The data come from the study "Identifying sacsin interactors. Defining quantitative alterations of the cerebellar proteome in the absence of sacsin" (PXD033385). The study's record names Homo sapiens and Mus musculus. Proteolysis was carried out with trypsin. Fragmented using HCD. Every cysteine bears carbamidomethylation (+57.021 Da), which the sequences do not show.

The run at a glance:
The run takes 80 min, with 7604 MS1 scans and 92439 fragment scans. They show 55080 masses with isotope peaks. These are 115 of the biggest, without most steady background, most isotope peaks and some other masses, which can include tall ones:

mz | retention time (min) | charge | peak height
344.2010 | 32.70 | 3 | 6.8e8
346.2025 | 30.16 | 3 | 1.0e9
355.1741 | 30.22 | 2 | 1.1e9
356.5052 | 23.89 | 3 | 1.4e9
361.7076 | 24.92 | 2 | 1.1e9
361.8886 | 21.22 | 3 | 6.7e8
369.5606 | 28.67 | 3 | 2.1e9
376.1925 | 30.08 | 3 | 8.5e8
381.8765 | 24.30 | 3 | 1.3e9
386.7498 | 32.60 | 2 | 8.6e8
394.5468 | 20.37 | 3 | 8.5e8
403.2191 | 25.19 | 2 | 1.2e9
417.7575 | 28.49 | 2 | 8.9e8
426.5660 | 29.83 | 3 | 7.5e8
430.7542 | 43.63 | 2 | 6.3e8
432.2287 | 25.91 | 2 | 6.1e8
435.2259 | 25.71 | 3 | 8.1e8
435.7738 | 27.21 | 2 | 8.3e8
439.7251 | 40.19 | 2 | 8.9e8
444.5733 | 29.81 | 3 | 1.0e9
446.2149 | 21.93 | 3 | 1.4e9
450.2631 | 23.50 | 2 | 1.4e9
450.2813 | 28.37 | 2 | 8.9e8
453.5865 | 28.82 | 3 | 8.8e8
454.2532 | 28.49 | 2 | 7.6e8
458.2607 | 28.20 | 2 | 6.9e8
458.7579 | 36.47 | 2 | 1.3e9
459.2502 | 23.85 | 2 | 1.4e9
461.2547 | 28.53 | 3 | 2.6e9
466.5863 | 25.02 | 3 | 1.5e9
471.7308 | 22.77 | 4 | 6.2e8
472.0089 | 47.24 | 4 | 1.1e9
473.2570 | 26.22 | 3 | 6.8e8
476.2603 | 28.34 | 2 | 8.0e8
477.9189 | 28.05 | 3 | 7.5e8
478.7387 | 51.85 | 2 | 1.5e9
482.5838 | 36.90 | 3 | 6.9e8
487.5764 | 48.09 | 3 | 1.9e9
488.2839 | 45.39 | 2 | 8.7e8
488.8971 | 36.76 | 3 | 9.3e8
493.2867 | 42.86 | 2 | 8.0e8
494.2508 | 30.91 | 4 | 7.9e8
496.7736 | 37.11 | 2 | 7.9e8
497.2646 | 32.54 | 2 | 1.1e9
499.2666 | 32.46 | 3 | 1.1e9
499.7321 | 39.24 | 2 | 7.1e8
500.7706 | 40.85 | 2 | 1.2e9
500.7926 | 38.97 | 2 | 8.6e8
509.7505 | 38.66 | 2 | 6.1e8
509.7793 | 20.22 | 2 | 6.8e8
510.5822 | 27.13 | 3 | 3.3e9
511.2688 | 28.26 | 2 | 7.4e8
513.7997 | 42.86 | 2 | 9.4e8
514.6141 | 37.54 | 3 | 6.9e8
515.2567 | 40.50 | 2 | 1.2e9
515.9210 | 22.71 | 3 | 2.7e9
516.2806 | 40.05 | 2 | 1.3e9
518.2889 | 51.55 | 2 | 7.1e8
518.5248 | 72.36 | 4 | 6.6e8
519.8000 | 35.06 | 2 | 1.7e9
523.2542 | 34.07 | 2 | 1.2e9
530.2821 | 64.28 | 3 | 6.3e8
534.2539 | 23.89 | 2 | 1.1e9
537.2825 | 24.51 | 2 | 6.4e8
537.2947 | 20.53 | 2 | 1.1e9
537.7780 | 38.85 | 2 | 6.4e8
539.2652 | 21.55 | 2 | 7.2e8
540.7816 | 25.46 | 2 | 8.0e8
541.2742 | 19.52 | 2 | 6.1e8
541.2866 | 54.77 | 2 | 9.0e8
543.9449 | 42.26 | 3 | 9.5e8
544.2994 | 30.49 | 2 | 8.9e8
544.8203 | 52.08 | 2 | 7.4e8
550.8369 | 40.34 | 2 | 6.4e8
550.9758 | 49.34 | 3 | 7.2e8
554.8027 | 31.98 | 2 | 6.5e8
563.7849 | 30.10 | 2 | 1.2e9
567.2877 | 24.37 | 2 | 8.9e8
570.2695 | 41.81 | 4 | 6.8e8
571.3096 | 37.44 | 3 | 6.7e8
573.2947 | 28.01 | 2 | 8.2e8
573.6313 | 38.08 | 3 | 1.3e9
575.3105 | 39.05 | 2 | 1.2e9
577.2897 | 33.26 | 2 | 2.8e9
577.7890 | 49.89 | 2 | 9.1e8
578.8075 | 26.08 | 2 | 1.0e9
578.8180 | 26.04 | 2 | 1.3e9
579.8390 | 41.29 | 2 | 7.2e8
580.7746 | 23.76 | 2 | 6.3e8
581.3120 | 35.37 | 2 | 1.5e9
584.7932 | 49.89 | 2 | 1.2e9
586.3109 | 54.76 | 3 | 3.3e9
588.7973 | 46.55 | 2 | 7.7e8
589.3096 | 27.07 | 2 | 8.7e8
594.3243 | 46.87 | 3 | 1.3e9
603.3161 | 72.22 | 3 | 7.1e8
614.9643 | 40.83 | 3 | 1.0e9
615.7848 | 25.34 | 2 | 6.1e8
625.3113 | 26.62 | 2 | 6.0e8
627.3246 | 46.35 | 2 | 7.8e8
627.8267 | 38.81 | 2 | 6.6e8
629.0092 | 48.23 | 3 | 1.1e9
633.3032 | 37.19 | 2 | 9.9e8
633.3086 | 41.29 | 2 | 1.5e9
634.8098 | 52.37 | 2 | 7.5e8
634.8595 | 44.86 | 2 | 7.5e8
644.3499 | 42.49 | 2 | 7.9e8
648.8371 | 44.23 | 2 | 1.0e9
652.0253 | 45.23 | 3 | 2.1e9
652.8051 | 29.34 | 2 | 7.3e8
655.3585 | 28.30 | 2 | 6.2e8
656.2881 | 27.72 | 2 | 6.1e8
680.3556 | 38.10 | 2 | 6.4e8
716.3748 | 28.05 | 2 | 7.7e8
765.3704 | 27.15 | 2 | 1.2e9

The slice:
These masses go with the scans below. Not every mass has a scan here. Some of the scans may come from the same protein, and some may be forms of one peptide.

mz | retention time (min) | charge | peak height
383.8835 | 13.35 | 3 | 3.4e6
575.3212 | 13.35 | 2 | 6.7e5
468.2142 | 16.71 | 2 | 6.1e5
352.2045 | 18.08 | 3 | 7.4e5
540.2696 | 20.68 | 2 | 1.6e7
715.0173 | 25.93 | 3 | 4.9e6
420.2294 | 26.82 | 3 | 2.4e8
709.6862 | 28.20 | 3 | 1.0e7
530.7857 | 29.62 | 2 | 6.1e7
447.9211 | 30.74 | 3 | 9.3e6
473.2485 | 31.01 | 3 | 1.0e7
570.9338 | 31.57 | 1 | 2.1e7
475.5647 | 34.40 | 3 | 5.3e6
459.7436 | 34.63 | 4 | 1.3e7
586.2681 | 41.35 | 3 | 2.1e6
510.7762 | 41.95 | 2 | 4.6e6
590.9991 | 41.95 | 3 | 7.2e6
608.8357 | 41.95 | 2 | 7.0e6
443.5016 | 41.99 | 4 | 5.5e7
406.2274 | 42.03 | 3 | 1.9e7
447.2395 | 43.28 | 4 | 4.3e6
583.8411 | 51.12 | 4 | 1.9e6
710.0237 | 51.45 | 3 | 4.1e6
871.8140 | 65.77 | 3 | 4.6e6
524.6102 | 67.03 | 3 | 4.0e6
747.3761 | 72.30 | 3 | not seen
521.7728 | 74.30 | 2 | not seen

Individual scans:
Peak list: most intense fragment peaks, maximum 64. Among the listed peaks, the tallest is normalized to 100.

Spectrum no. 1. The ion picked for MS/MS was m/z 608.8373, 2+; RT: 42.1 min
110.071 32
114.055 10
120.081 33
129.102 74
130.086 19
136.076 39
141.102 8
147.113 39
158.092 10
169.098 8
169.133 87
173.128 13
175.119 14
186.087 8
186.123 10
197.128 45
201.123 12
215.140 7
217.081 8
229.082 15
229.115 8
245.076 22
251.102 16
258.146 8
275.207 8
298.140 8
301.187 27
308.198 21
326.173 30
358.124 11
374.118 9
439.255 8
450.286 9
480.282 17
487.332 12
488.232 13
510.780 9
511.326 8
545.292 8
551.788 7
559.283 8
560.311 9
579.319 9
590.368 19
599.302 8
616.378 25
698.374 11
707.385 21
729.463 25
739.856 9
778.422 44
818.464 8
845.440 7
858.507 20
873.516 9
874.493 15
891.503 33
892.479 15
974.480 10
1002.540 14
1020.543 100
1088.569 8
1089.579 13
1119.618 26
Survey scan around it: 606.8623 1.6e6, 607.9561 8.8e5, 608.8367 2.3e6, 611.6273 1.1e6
Peak annotations: 1020.543 [y8], 169.133 [a2], 129.102 [y1-H2O], 197.128 [b2], 778.422 [y6], 147.113 [y1], 891.503 [y7], 120.081 [F immonium], 326.173 [b3], 1119.618 [y9], 707.385 [y5], 130.086 [y1-NH3], 1002.540 [y8-H2O], 579.319 [y4], 510.780 [y8^2+], 450.286 [y3], 560.311 [y9^2+], 439.255 [b4], 551.788 [y9-NH3^2+]
Peptide call: PVELAQEFRK
Estimated confidence: 99%

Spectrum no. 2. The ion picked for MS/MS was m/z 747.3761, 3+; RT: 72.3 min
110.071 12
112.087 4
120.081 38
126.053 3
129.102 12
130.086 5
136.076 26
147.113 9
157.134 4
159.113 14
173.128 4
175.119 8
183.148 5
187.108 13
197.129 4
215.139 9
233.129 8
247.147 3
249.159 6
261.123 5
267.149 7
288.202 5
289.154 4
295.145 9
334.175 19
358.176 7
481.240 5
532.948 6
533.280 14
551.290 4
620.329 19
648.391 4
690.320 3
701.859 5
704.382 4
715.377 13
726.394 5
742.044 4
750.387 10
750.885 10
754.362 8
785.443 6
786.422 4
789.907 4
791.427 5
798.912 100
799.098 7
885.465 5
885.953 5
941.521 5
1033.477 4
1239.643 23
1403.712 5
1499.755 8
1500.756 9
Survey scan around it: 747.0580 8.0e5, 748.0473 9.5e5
Peak annotations: 798.912 [y14^2+], 120.081 [F immonium], 136.076 [Y immonium], 1239.643 [y11], 334.175 [b3], 620.329 [y11^2+], 159.113 [a2], 187.108 [b2], 110.071 [H immonium], 750.885 [y13^2+ 13C], 750.387 [y13^2+], 295.145 [int FF], 1500.756 [y13 13C], 175.119 [y1], 1499.755 [y13], 233.129 [int YP-CO], 267.149 [int FF-CO], 358.176 [int YPP], 785.443 [y7], 261.123 [int YP], 701.859 [y12^2+], 481.240 [b4], 789.907 [y14-H2O^2+], 648.391 [y6], 112.087 [R-NH3 immonium]
Peptide call: SVFFYPPYPDEIHGVFAVR
Estimated confidence: 99%

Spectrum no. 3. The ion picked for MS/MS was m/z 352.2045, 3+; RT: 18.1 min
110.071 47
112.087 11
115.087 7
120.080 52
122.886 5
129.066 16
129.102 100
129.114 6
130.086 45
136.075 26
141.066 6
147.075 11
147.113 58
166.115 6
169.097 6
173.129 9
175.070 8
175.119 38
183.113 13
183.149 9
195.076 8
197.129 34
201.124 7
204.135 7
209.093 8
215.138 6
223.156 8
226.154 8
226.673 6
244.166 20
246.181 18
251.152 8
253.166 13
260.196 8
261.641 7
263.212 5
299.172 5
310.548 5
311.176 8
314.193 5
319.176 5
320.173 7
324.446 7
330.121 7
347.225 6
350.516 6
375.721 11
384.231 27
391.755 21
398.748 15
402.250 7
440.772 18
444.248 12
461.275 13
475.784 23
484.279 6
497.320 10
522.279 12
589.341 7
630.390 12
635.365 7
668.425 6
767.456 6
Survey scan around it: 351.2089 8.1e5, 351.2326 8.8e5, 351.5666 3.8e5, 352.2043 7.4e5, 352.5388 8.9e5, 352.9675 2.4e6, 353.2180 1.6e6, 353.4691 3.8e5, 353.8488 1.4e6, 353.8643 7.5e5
Peak annotations: 129.102 [y1-H2O], 147.113 [y1], 110.071 [H immonium], 130.086 [y1-NH3], 384.231 [y6^2+], 475.784 [y8-NH3^2+], 246.181 [y2], 440.772 [y7^2+], 522.279 [int HIRD], 630.390 [y5], 147.075 [a2], 375.721 [y6-NH3^2+], 112.087 [R-NH3 immonium], 175.070 [b2], 129.114 [R immonium], 767.456 [y6], 484.279 [y8^2+]
Peptide call: SSLHIRDVK
Estimated confidence: 99%

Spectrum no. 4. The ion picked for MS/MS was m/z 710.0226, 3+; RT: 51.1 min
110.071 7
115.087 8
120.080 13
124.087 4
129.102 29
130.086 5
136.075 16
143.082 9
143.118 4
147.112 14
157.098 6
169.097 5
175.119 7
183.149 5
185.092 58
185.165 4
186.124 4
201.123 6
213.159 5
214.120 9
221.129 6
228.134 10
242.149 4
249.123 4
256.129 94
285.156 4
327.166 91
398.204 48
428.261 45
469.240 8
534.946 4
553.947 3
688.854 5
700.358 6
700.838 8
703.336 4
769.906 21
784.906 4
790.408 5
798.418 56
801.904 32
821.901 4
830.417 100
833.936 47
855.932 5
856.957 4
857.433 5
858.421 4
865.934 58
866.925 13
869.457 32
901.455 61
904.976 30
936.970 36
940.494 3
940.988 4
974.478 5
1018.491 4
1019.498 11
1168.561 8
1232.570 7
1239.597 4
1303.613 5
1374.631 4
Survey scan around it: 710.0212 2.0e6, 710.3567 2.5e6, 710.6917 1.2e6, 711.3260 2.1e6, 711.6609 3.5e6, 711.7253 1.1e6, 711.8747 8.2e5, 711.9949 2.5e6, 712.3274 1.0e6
Peak annotations: 830.417 [y15^2+], 256.129 [b3], 327.166 [b4], 901.455 [y17^2+], 865.934 [y16^2+], 185.092 [b2], 798.418 [y15-CH4SO^2+], 398.204 [b5], 833.936 [y16-CH4SO^2+], 428.261 [y4], 936.970 [y18^2+], 869.457 [y17-CH4SO^2+], 801.904 [y14^2+], 904.976 [y18-CH4SO^2+], 769.906 [y14-CH4SO^2+], 120.080 [F immonium], 228.134 [a3], 214.120 [int AAA], 143.082 [int AA], 469.240 [b6], 115.087 [int AA-CO], 175.119 [y1], 157.098 [a2], 688.854 [y12^2+], 821.901 [y15-NH3^2+], 285.156 [int GQV]
Peptide call: [+42.0106]-AAAAAAGPEM[+15.9949]VRGQVFDVGPR
Estimated confidence: 90%

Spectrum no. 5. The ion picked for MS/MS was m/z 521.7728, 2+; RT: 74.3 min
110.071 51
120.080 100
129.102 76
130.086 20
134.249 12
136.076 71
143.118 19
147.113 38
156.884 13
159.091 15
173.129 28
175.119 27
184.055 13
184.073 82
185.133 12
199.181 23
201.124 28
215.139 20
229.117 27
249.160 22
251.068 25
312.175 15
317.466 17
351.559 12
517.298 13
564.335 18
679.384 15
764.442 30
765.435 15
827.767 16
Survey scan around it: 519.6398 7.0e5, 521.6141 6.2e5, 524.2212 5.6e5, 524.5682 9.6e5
Peak annotations: -
Peptide call: no peptide assigned

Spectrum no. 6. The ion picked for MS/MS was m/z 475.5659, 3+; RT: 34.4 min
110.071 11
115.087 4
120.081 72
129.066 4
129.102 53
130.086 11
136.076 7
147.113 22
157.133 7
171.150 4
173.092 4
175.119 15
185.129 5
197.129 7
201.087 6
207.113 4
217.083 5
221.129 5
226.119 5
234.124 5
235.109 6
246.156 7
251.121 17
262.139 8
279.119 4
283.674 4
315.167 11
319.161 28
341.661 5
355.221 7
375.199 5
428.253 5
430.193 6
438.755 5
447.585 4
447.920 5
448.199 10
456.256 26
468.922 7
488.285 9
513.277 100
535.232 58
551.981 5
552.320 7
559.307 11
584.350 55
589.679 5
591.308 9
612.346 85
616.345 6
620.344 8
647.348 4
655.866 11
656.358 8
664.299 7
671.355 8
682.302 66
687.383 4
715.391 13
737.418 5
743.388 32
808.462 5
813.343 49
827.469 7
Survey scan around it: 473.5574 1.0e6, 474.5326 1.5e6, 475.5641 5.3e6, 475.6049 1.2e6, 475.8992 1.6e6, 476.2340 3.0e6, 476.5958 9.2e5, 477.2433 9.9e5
Peak annotations: 513.277 [b5], 612.346 [b6], 120.081 [F immonium], 682.302 [y6], 535.232 [y5], 584.350 [a6], 129.102 [y1-H2O], 813.343 [y7], 743.388 [b7], 319.161 [y3], 456.256 [b4], 147.113 [y1], 715.391 [a7], 130.086 [y1-NH3], 448.199 [y4], 262.139 [y2], 157.133 [int AI-CO], 664.299 [y6-H2O], 430.193 [y4-H2O], 235.109 [int FS], 217.083 [int SE], 185.129 [int AI], 207.113 [int FS-CO]
Peptide call: RAIDGVMFSEGDK
Estimated confidence: 99%

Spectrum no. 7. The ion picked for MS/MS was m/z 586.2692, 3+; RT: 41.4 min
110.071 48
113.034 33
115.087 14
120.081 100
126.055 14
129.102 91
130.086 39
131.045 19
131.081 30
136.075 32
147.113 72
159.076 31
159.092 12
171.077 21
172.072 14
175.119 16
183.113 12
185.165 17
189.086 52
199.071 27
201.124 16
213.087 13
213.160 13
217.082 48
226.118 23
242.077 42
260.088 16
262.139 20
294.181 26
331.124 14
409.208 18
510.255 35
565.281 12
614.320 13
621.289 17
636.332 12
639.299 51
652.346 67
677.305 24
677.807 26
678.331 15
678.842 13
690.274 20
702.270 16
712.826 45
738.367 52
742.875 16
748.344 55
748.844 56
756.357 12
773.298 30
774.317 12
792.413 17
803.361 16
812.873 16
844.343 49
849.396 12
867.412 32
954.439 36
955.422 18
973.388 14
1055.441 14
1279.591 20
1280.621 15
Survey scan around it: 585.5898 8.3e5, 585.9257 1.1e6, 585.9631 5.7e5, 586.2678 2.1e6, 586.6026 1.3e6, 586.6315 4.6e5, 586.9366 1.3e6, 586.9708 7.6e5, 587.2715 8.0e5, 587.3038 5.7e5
Peak annotations: 120.081 [F immonium], 129.102 [y1-H2O], 147.113 [y1], 738.367 [y6], 639.299 [y5], 130.086 [y1-NH3], 954.439 [y8], 510.255 [y4], 867.412 [y7], 171.077 [b2-CH4SO], 1279.591 [y11], 262.139 [y2], 690.274 [b6], 409.208 [y3], 621.289 [y5-H2O], 803.361 [b7], 849.396 [y7-H2O]
Peptide call: M[+15.9949]SDKPDLSEVETFDK
Estimated confidence: 99%

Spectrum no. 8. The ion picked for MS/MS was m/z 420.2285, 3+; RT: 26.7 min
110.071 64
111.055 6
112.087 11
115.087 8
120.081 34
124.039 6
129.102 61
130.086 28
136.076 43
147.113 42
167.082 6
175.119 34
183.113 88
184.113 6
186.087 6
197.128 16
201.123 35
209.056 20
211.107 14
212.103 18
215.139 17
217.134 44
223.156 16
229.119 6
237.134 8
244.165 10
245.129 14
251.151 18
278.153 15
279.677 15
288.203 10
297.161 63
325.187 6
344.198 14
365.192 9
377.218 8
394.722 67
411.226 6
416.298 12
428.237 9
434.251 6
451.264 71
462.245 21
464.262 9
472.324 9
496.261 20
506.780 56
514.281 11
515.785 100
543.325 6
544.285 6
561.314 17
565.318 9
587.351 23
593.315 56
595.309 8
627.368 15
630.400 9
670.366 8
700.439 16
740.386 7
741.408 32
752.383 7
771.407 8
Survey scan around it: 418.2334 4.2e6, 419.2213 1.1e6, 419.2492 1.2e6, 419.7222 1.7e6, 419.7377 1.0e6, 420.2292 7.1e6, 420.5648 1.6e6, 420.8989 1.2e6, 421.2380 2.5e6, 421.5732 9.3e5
Peak annotations: 515.785 [y8^2+], 451.264 [y7^2+], 394.722 [y6^2+], 506.780 [y8-H2O^2+], 201.123 [a2], 175.119 [y1], 279.677 [y4^2+], 344.198 [y5^2+], 211.107 [b2-H2O], 112.087 [R-NH3 immonium], 565.318 [y9^2+], 428.237 [y3-NH3], 377.218 [y9^3+], 771.407 [y6-NH3], 670.366 [y5-NH3], 229.119 [b2]
Peptide call: EVELTEINRR
Estimated confidence: 99%

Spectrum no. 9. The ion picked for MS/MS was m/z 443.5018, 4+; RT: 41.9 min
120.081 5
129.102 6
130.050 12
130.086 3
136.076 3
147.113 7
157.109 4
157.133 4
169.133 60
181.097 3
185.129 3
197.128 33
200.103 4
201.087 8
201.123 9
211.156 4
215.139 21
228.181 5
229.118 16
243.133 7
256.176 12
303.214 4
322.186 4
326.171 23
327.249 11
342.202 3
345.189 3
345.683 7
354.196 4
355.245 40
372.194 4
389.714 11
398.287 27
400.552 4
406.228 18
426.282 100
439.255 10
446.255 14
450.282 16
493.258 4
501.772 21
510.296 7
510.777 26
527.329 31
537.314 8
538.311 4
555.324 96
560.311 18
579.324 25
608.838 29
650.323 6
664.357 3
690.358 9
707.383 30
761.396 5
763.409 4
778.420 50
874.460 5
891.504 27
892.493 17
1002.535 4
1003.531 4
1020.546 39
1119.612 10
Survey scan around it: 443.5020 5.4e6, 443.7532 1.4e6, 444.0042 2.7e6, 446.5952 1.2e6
Compared with scan 1, this peptide measures about 554.32 Da heavier. The peaks in common include scan 1's y4, y5, y6, y7, y8, y8^2+, y9 and y9^2+.
Peak annotations: 426.282 [b4], 555.324 [b5], 169.133 [int PV-CO], 778.420 [y6], 355.245 [b3], 1020.546 [y8], 197.128 [int PV], 527.329 [a5], 707.383 [y5], 608.838 [y10^2+], 398.287 [a4], 891.504 [y7], 510.777 [y8^2+], 579.324 [y4], 326.171 [int EPV], 215.139 [int EL-CO], 501.772 [y8-H2O^2+], 560.311 [y9^2+], 406.228 [y10^3+], 229.118 [int VE], 450.282 [y3], 446.255 [y7^2+], 256.176 [b2], 389.714 [y6^2+], 327.249 [a3], 1119.612 [y9], 439.255 [int PVEL], 690.358 [y5-NH3], 201.123 [int VE-CO], 537.314 [b5-H2O], 201.087 [int AE], 345.683 [y5-NH3^2+], 243.133 [int EL], 147.113 [y1], 129.102 [y1-H2O], 761.396 [y6-NH3], 120.081 [b2-NH3^2+], 228.181 [a2], 1003.531 [y8-H2O 13C], 303.214 [y2], 1002.535 [y8-H2O], 354.196 [y5^2+], 157.133 [int LA-CO], 200.103 [int AQ], 185.129 [int LA], 342.202 [int VEL], 130.086 [y1-NH3], 664.357 [y11-H2O^2+], 345.189 [y5-H2O^2+]
Peptide call: RVVAEPVELAQEFRK
Estimated confidence: 99%

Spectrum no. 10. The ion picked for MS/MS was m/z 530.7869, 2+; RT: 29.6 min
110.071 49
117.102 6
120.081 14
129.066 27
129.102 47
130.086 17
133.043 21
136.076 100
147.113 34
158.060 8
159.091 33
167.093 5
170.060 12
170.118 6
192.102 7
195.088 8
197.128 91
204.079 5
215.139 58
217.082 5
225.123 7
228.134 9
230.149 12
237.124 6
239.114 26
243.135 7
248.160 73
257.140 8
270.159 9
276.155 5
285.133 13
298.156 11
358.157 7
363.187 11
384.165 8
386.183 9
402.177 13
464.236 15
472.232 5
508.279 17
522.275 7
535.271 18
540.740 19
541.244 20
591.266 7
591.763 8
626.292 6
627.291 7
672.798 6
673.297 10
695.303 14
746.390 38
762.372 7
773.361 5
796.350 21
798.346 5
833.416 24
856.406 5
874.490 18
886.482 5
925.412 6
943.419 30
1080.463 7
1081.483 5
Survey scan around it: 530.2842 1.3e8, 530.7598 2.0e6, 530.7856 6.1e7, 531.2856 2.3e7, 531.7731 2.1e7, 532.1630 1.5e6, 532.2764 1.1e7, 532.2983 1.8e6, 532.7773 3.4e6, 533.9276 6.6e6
Peak annotations: 129.102 [y1-H2O], 746.390 [y6], 147.113 [y1], 159.091 [W immonium], 874.490 [y7], 130.086 [y1-NH3], 298.156 [b2-NH3], 522.275 [p-NH3^2+], 276.155 [y2]
Peptide call: WKDIELEK
Estimated confidence: 90%
Likely also present: EIYTHFTCATDTK [z=3] - 243.135 [b2], 248.160 [y2], 363.187 [y3], 464.236 [y4], 535.271 [y5], 695.303 [y6], 796.350 [y7], 943.419 [y8]

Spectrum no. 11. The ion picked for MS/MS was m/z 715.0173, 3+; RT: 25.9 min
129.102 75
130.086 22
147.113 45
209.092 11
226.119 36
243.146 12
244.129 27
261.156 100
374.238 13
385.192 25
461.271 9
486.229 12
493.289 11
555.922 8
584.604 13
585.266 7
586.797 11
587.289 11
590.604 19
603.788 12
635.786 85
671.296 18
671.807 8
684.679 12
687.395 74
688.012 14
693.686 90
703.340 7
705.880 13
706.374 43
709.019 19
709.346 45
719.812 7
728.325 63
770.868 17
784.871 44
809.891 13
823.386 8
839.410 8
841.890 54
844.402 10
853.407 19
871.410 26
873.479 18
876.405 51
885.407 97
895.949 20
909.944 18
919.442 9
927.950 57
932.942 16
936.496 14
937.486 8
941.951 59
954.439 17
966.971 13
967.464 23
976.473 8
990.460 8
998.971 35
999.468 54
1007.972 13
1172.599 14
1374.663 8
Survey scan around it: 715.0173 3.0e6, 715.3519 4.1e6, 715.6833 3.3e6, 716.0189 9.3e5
Peak annotations: 261.156 [y2], 885.407 [b16^2+], 693.686 [p-CH4SO^3+], 635.786 [b11^2+], 129.102 [y1-H2O], 728.325 [b13^2+], 941.951 [b17^2+], 999.468 [b18^2+ 13C], 841.890 [b15^2+], 876.405 [b16-H2O^2+], 147.113 [y1], 709.346 [p-NH3^3+], 784.871 [b14^2+], 998.971 [b18^2+], 244.129 [y2-NH3], 385.192 [b6^2+], 130.086 [y1-NH3], 709.019 [p-H2O^3+], 873.479 [y8], 671.296 [b12^2+], 954.439 [b8-NH3], 932.942 [b17-H2O^2+], 1172.599 [y11], 374.238 [y3], 486.229 [b8^2+], 243.146 [y2-H2O], 586.797 [y11^2+], 461.271 [y4], 990.460 [b18-NH3^2+], 1374.663 [y13], 719.812 [b13-NH3^2+]
Peptide call: M[+15.9949]PPRRDAMPSDANLNSINK
Estimated confidence: 95%

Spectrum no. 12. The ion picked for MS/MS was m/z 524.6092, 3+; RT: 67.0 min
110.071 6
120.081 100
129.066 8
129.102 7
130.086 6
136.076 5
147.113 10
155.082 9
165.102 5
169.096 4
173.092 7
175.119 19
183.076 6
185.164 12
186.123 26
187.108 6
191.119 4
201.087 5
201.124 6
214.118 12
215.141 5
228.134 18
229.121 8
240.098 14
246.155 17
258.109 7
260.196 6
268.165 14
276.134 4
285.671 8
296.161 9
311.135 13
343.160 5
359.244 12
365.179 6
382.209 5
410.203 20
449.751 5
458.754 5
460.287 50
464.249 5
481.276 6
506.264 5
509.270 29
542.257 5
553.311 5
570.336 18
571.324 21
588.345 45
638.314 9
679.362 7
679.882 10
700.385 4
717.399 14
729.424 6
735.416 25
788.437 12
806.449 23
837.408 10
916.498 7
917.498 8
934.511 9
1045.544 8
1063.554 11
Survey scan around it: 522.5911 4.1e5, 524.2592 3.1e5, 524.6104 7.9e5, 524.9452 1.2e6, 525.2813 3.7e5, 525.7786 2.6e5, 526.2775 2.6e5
Peak annotations: -
Peptide call: none found

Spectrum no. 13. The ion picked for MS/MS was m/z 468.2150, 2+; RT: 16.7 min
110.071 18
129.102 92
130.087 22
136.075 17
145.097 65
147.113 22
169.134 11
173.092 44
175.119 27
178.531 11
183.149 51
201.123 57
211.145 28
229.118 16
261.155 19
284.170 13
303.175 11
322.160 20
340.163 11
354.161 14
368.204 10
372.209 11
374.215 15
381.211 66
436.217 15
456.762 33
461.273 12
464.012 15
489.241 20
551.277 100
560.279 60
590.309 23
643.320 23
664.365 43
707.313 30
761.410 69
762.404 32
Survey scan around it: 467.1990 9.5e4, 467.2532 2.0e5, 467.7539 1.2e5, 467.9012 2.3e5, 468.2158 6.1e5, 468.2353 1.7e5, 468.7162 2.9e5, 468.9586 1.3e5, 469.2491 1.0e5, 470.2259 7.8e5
Peak annotations: 560.279 [y5], 201.123 [a2], 707.313 [y6], 175.119 [y1], 643.320 [y6-CH4SO], 322.160 [y6-CH4SO^2+], 489.241 [y4], 229.118 [b2], 374.215 [y3], 436.217 [p-CH4SO^2+], 354.161 [y6^2+], 303.175 [y2]
Peptide call: DLM[+15.9949]ADAQR
Estimated confidence: 99%

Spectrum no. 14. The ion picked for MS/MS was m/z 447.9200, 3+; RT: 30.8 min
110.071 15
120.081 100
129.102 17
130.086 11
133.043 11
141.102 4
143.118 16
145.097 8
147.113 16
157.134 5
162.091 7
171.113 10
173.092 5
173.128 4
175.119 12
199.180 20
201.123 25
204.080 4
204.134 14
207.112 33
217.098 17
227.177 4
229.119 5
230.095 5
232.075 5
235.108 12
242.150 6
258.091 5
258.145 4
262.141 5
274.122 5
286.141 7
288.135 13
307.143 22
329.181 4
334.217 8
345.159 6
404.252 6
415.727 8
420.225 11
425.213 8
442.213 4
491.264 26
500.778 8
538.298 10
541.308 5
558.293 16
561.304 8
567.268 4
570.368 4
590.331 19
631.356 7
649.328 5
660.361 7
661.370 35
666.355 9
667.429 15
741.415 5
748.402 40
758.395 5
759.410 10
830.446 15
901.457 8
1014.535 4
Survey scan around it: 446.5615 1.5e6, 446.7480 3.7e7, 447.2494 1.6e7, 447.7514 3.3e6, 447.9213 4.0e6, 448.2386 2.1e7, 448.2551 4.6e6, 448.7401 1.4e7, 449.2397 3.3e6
Peak annotations: 199.180 [a2], 129.102 [y1-H2O], 147.113 [y1], 558.293 [y11^2+], 830.446 [y8], 204.134 [y2], 130.086 [y1-NH3], 759.410 [y7], 415.727 [y8^2+], 561.304 [b11-NH3^2+], 500.778 [y10^2+], 631.356 [y6], 227.177 [b2]
Peptide call: LLDGLAQARAEGK
Estimated confidence: 99%
Likely also present: FSAVALCK [z=2] - 235.108 [b2], 307.143 [y2], 420.225 [y3], 491.264 [y4], 590.331 [y5], 661.370 [y6], 748.402 [y7]

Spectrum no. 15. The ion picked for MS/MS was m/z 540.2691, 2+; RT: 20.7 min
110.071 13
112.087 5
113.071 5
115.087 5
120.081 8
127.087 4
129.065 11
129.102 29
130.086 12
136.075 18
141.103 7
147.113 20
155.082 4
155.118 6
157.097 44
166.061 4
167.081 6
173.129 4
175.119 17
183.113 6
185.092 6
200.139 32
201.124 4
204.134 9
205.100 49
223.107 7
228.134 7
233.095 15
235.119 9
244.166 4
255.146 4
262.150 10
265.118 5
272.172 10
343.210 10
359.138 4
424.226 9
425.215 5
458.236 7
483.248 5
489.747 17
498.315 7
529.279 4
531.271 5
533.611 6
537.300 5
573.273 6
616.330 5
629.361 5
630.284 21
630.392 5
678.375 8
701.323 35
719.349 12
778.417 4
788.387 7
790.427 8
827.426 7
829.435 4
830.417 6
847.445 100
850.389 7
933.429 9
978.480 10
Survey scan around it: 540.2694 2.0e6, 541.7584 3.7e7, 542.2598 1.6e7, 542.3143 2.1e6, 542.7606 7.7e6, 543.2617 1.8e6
Peak annotations: 847.445 [y7], 205.100 [a2], 701.323 [b6-H2O], 129.102 [y1-H2O], 147.113 [y1], 489.747 [y8^2+], 233.095 [b2], 130.086 [y1-NH3], 978.480 [y8], 424.226 [y7^2+], 933.429 [b8], 790.427 [y6], 830.417 [y7-NH3], 630.392 [y5], 112.087 [R-NH3 immonium], 829.435 [y7-H2O]
Peptide call: TMGCIRVDK
Estimated confidence: 99%

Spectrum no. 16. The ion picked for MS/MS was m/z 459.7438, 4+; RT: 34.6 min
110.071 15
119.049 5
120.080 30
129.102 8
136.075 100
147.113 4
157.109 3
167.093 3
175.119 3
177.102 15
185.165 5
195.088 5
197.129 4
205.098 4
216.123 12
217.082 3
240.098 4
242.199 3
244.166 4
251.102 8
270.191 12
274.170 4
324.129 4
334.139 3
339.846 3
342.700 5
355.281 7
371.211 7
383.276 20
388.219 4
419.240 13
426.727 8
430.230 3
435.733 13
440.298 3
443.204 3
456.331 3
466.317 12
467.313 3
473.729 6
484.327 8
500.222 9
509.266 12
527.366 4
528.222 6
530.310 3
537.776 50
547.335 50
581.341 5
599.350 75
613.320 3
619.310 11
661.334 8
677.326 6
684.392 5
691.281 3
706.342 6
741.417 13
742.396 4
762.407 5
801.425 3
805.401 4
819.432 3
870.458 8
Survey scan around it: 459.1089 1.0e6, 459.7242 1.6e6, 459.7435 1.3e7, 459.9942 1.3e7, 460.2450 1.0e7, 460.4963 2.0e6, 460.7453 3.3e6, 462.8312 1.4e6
Peak annotations: 136.075 [Y immonium], 599.350 [b5], 547.335 [y4], 537.776 [y9^2+], 120.080 [F immonium], 383.276 [b3], 177.102 [int GF-CO], 110.071 [H immonium], 435.733 [y7^2+], 741.417 [y6], 270.191 [b2], 509.266 [y8^2+], 466.317 [b4-H2O], 619.310 [y10^2+], 129.102 [y1-H2O], 426.727 [y7-H2O^2+], 870.458 [y7], 484.327 [b4], 355.281 [a3], 371.211 [y6^2+], 195.088 [int GH], 684.392 [y5], 342.700 [y5^2+], 581.341 [b5-H2O], 762.407 [b6], 147.113 [y1], 274.170 [y4^2+], 324.129 [int EGH], 205.098 [int GF], 167.093 [int GH-CO], 334.139 [int GFE], 801.425 [b7-H2O], 217.082 [int TD], 819.432 [b7], 530.310 [y4-NH3], 339.846 [y8^3+], 456.331 [a4], 242.199 [a2]
Peptide call: RILTDYGFEGHPFRK
Estimated confidence: 99%

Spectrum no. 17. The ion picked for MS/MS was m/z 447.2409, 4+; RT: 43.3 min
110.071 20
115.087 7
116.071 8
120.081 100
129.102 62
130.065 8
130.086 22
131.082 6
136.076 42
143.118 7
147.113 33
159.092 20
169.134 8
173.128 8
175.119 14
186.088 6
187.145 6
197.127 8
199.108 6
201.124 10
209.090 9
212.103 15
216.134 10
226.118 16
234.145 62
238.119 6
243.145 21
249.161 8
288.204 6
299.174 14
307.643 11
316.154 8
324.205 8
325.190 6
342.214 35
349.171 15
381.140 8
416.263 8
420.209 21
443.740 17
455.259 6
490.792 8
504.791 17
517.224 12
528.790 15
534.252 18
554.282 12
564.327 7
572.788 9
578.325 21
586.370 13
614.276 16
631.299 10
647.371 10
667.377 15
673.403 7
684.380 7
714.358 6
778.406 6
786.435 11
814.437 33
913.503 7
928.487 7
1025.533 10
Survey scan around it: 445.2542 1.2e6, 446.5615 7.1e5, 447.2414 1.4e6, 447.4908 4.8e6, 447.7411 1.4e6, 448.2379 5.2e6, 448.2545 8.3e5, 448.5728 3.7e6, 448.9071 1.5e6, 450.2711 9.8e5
Peak annotations: 120.081 [F immonium], 129.102 [y1-H2O], 234.145 [y2], 342.214 [b3], 147.113 [y1], 814.437 [int PWNRLF], 130.086 [y1-NH3], 420.209 [y4], 243.145 [b2], 578.325 [b9^2+], 159.092 [W immonium], 534.252 [y5], 504.791 [b8^2+], 226.118 [b2-NH3], 614.276 [y6-NH3], 349.171 [y3], 212.103 [int PN], 554.282 [int PWNR], 517.224 [y5-NH3], 307.643 [y6-NH3^2+], 216.134 [y2-H2O], 631.299 [y6], 572.788 [y10-NH3^2+], 316.154 [y6^2+], 197.127 [int VP], 324.205 [b3-H2O], 169.134 [int VP-CO], 186.088 [int NA], 714.358 [y12-NH3^2+], 325.190 [b3-NH3]
Peptide call: NKVPWNRLFPNADSK
Estimated confidence: 99%

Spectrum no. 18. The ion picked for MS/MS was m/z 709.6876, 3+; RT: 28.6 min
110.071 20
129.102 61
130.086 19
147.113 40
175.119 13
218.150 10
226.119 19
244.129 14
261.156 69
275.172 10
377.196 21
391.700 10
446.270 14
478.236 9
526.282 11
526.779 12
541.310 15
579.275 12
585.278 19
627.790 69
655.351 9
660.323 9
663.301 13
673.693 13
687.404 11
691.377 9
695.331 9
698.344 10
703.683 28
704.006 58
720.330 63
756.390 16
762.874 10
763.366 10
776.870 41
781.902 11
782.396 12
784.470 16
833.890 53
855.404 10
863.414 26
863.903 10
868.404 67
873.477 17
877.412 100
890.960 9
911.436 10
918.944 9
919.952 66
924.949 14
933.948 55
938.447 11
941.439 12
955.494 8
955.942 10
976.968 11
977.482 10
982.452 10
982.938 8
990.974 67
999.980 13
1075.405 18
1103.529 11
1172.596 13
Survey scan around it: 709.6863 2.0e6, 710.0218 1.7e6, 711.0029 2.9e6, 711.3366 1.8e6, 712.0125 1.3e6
Relative to scan 11, the neutral mass is about 15.99 Da lighter. Shared peaks include that scan's y1, y2, y8 and y11. Shifted by that mass, divided by the ion's charge: scan 11's b6^2+ to 377.196, b8^2+ to 478.236, b11^2+ to 627.790, b12^2+ to 663.301, b13^2+ to 720.330.
Peak annotations: 877.412 [b16^2+], 627.790 [b11^2+], 261.156 [y2], 868.404 [b16-H2O^2+], 990.974 [b18^2+], 720.330 [b13^2+], 129.102 [y1-H2O], 704.006 [p-NH3^3+], 933.948 [b17^2+], 833.890 [b15^2+], 776.870 [b14^2+], 147.113 [y1], 703.683 [p-H2O^3+], 377.196 [b6^2+], 130.086 [y1-NH3], 873.477 [y8], 244.129 [y2-NH3], 924.949 [b17-H2O^2+], 663.301 [b12^2+], 1172.596 [y11], 938.447 [b8-NH3], 982.452 [b18-NH3^2+], 478.236 [b8^2+]
Peptide call: MPPRRDAMPSDANLNSINK
Estimated confidence: 99%

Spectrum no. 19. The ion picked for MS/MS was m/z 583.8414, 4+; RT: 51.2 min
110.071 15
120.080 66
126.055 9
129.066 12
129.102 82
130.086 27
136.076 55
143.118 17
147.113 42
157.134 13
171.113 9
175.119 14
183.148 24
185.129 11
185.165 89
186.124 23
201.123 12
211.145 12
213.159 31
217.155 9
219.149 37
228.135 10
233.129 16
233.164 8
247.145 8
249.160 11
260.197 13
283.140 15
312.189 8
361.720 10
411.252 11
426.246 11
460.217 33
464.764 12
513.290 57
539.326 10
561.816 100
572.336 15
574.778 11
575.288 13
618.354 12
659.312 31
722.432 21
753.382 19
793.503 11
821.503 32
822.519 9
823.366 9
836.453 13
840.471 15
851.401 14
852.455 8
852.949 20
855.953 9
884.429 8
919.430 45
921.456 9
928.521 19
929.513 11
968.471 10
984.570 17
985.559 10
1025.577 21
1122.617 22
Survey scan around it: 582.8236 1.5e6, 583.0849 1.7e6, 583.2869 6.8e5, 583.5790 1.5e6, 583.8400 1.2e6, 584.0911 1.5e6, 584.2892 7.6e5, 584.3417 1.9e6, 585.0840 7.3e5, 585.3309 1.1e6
Peak annotations: 561.816 [y10^2+], 129.102 [y1-H2O], 513.290 [y9^2+], 136.076 [Y immonium], 147.113 [y1], 821.503 [b8], 130.086 [y1-NH3], 1122.617 [y10], 722.432 [b7], 1025.577 [y9], 928.521 [y8], 984.570 [b9], 143.118 [a2], 464.764 [y8^2+], 618.354 [y11^2+], 249.160 [b5^2+], 793.503 [a8], 411.252 [b8^2+], 361.720 [b7^2+], 171.113 [b2]
Peptide call: GLVRAPQVYILPPPAEQLSRK
Estimated confidence: 99%

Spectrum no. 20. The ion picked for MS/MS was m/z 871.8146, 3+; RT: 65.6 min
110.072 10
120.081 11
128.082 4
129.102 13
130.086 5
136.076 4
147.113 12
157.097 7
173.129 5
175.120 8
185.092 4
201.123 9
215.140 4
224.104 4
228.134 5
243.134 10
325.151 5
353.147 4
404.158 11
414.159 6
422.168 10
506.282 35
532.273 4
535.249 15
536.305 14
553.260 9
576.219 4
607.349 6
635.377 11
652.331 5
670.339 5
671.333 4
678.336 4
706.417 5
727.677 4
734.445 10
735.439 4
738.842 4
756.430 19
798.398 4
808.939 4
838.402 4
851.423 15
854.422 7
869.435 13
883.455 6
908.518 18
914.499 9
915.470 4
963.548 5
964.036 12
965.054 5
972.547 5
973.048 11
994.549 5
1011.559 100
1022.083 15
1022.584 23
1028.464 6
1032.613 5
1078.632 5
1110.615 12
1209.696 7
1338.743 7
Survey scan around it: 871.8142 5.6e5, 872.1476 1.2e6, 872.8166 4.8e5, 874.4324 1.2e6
Peak annotations: 1011.559 [y9], 506.282 [y9^2+], 1022.584 [y19^2+ 13C], 908.518 [y17^2+], 1022.083 [y19^2+], 851.423 [b9-H2O], 536.305 [int PPVLE], 129.102 [y1-H2O], 869.435 [b9], 1110.615 [y10], 964.036 [y18-NH3^2+], 147.113 [y1], 635.377 [int PPVLEV], 243.134 [int LE], 914.499 [y8], 201.123 [int SI], 553.260 [b6-H2O], 1209.696 [y11], 1338.743 [y12], 157.097 [int PS-CO], 228.134 [int VQ], 670.339 [b7], 652.331 [b7-H2O], 1078.632 [y20^2+], 130.086 [y1-NH3], 963.548 [y18-H2O^2+], 972.547 [y18^2+], 173.129 [int SI-CO], 185.092 [int PS], 353.147 [b4-H2O], 798.398 [b8], 215.140 [int LE-CO]
Peptide call: EGPSSIVQAPPVLEVVPPLGRQESK
Estimated confidence: 90%

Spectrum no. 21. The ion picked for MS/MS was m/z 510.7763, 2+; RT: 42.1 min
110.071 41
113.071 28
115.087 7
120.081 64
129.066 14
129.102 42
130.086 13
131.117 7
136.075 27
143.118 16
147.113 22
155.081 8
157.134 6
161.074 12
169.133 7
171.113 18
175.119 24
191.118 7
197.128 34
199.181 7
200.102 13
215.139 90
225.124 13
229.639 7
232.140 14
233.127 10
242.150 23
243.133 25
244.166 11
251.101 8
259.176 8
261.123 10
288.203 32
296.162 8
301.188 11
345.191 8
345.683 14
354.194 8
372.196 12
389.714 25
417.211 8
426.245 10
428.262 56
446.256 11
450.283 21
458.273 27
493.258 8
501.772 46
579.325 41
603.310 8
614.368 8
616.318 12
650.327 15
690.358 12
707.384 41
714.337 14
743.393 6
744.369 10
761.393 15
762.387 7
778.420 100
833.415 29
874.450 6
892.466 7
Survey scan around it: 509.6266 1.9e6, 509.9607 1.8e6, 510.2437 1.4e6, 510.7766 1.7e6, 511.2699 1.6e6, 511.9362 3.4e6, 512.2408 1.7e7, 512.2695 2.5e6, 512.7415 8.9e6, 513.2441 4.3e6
Compared with scan 1, this peptide measures about 196.12 Da lighter. The two peak together, so the shorter may have broken off the longer in the ion source. The peaks in common include scan 1's y1, y3, y4, y5 and y6. Shifted by that mass: that scan's b4 to 243.133 (b2 here).
Peak annotations: 778.420 [y6], 215.139 [a2], 120.081 [F immonium], 501.772 [p-H2O^2+], 129.102 [y1-H2O], 579.325 [y4], 707.384 [y5], 243.133 [b2], 389.714 [y6^2+], 147.113 [y1], 450.283 [y3], 761.393 [y6-NH3], 345.683 [y5-NH3^2+], 130.086 [y1-NH3], 225.124 [b2-H2O], 200.102 [int AQ], 690.358 [y5-NH3], 446.256 [y7^2+], 345.191 [y5-H2O^2+], 296.162 [b3-H2O], 354.194 [y5^2+], 874.450 [b7]
Peptide call: ELAQEFRK
Estimated confidence: 99%

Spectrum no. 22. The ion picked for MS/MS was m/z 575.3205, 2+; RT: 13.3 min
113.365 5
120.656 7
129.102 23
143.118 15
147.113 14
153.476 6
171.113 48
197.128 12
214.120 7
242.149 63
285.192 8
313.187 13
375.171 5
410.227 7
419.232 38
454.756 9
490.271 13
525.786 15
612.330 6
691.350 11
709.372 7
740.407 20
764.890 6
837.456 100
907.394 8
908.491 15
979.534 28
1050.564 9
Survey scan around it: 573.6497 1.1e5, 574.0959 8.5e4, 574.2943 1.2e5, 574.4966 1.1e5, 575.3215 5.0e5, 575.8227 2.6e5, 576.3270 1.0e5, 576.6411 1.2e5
Peak annotations: 837.456 [y7], 242.149 [b3], 171.113 [b2], 419.232 [y7^2+], 979.534 [y9], 129.102 [y1-H2O], 740.407 [y6], 143.118 [a2], 525.786 [y10^2+], 908.491 [y8], 147.113 [y1], 313.187 [b4], 490.271 [y9^2+], 691.350 [int PPRQPD], 1050.564 [y10], 454.756 [y8^2+], 285.192 [a4], 214.120 [int AAA], 410.227 [y7-H2O^2+]
Peptide call: VAAAPPRQPDK
Estimated confidence: 99%

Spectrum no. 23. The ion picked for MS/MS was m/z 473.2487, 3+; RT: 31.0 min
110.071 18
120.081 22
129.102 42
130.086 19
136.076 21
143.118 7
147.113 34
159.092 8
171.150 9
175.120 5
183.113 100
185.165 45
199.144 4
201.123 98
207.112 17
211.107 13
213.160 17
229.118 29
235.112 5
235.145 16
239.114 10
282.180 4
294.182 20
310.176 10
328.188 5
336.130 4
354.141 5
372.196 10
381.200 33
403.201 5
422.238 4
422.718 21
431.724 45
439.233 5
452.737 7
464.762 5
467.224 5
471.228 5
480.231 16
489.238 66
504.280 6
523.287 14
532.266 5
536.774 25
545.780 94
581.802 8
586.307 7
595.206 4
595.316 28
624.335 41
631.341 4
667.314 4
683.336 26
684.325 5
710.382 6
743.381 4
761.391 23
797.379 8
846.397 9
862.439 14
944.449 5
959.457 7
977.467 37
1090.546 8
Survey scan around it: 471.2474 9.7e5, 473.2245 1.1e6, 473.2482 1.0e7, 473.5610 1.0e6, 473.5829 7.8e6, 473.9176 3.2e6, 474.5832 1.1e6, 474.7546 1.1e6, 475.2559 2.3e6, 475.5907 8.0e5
Peak annotations: 201.123 [a2], 545.780 [y9^2+], 489.238 [y8^2+], 185.165 [int VL-CO], 431.724 [y7^2+], 129.102 [y1-H2O], 624.335 [y5], 977.467 [y8], 147.113 [y1], 381.200 [y6^2+], 229.118 [b2], 595.316 [y10^2+], 536.774 [y9-H2O^2+], 761.391 [y6], 120.081 [F immonium], 422.718 [y7-H2O^2+], 294.182 [y2], 130.086 [y1-NH3], 110.071 [H immonium], 213.160 [int VL], 480.231 [y8-H2O^2+], 523.287 [y4], 862.439 [y7], 211.107 [b2-H2O], 239.114 [int TH], 310.176 [b3-H2O], 372.196 [y6-H2O^2+], 171.150 [int VV-CO], 1090.546 [y9], 586.307 [y10-H2O^2+], 959.457 [y8-H2O], 328.188 [b3], 467.224 [int LDTH], 354.141 [int DTH], 199.144 [int VV], 743.381 [y6-H2O], 336.130 [int DTH-H2O], 422.238 [y3]
Peptide call: EVVLDTHTTQFK
Estimated confidence: 99%

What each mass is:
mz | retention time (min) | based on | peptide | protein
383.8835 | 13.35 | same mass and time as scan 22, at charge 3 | VAAAPPRQPDK | Cdc42ep4
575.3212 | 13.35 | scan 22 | VAAAPPRQPDK | Cdc42ep4
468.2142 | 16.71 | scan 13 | DLM[+15.9949]ADAQR | Arsa
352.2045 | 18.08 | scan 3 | SSLHIRDVK | Ncam2
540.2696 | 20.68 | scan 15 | TMGCIRVDK | Ap2b1 (or a close relative)
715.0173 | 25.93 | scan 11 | M[+15.9949]PPRRDAMPSDANLNSINK | Ppp3ca
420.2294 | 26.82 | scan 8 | EVELTEINRR | Plcb3
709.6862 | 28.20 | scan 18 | MPPRRDAMPSDANLNSINK | Ppp3ca
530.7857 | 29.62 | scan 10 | WKDIELEK | Arfgap1
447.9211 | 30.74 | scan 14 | LLDGLAQARAEGK | Plcb3
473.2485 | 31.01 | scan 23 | EVVLDTHTTQFK | Plcb3
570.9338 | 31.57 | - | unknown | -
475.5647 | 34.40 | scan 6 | RAIDGVMFSEGDK | Ncam2
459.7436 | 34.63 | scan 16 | RILTDYGFEGHPFRK | Ndufs3
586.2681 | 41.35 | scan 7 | M[+15.9949]SDKPDLSEVETFDK | Tmsb15l
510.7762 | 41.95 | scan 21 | ELAQEFRK | Ndufs3
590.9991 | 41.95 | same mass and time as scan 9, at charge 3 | RVVAEPVELAQEFRK | Ndufs3
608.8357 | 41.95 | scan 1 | PVELAQEFRK | Ndufs3
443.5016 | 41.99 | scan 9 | RVVAEPVELAQEFRK | Ndufs3
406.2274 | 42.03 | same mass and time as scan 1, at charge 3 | PVELAQEFRK | Ndufs3
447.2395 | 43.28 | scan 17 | NKVPWNRLFPNADSK | Mapk1
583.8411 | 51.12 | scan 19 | GLVRAPQVYILPPPAEQLSRK | MAb 110 heavy chain (A0A0F7QZE4)
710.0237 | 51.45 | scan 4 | [+42.0106]-AAAAAAGPEM[+15.9949]VRGQVFDVGPR | Mapk1
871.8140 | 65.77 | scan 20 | EGPSSIVQAPPVLEVVPPLGRQESK | Cdc42ep4
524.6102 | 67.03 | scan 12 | unknown | -
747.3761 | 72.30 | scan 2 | SVFFYPPYPDEIHGVFAVR | Arsa
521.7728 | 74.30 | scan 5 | unknown | -

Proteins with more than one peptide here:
- Scans 1, 9, 16 and 21: 4 peptides of NADH dehydrogenase [ubiquinone] iron-sulfur protein 3, mitochondrial (Ndufs3, Q9DCT2). These scans cover residues 185-199 and 217-231 of its 263 residues.
- Scans 2 and 13: 2 peptides of Arylsulfatase A (Arsa, P50428). These scans cover residues 206-213 and 371-389 of its 506 residues.
- Scans 3 and 6: 2 peptides of Neural cell adhesion molecule 2 (Ncam2, O35136). These scans cover residues 336-348 and 363-371 of its 837 residues.
- Scans 4 and 17: 2 peptides of Mitogen-activated protein kinase 1 (Mapk1, P63085). These scans cover residues 2-22 and 269-283 of its 358 residues.
- Scans 8, 14 and 23: 3 peptides of 1-phosphatidylinositol 4,5-bisphosphate phosphodiesterase beta-3 (Plcb3, P51432). These scans cover residues 993-1005, 1070-1081 and 1118-1127 of its 1234 residues.
- Scans 20 and 22: 2 peptides of Cdc42 effector protein 4 (Cdc42ep4, Q9JM96). These scans cover residues 236-260 and 324-334 of its 349 residues.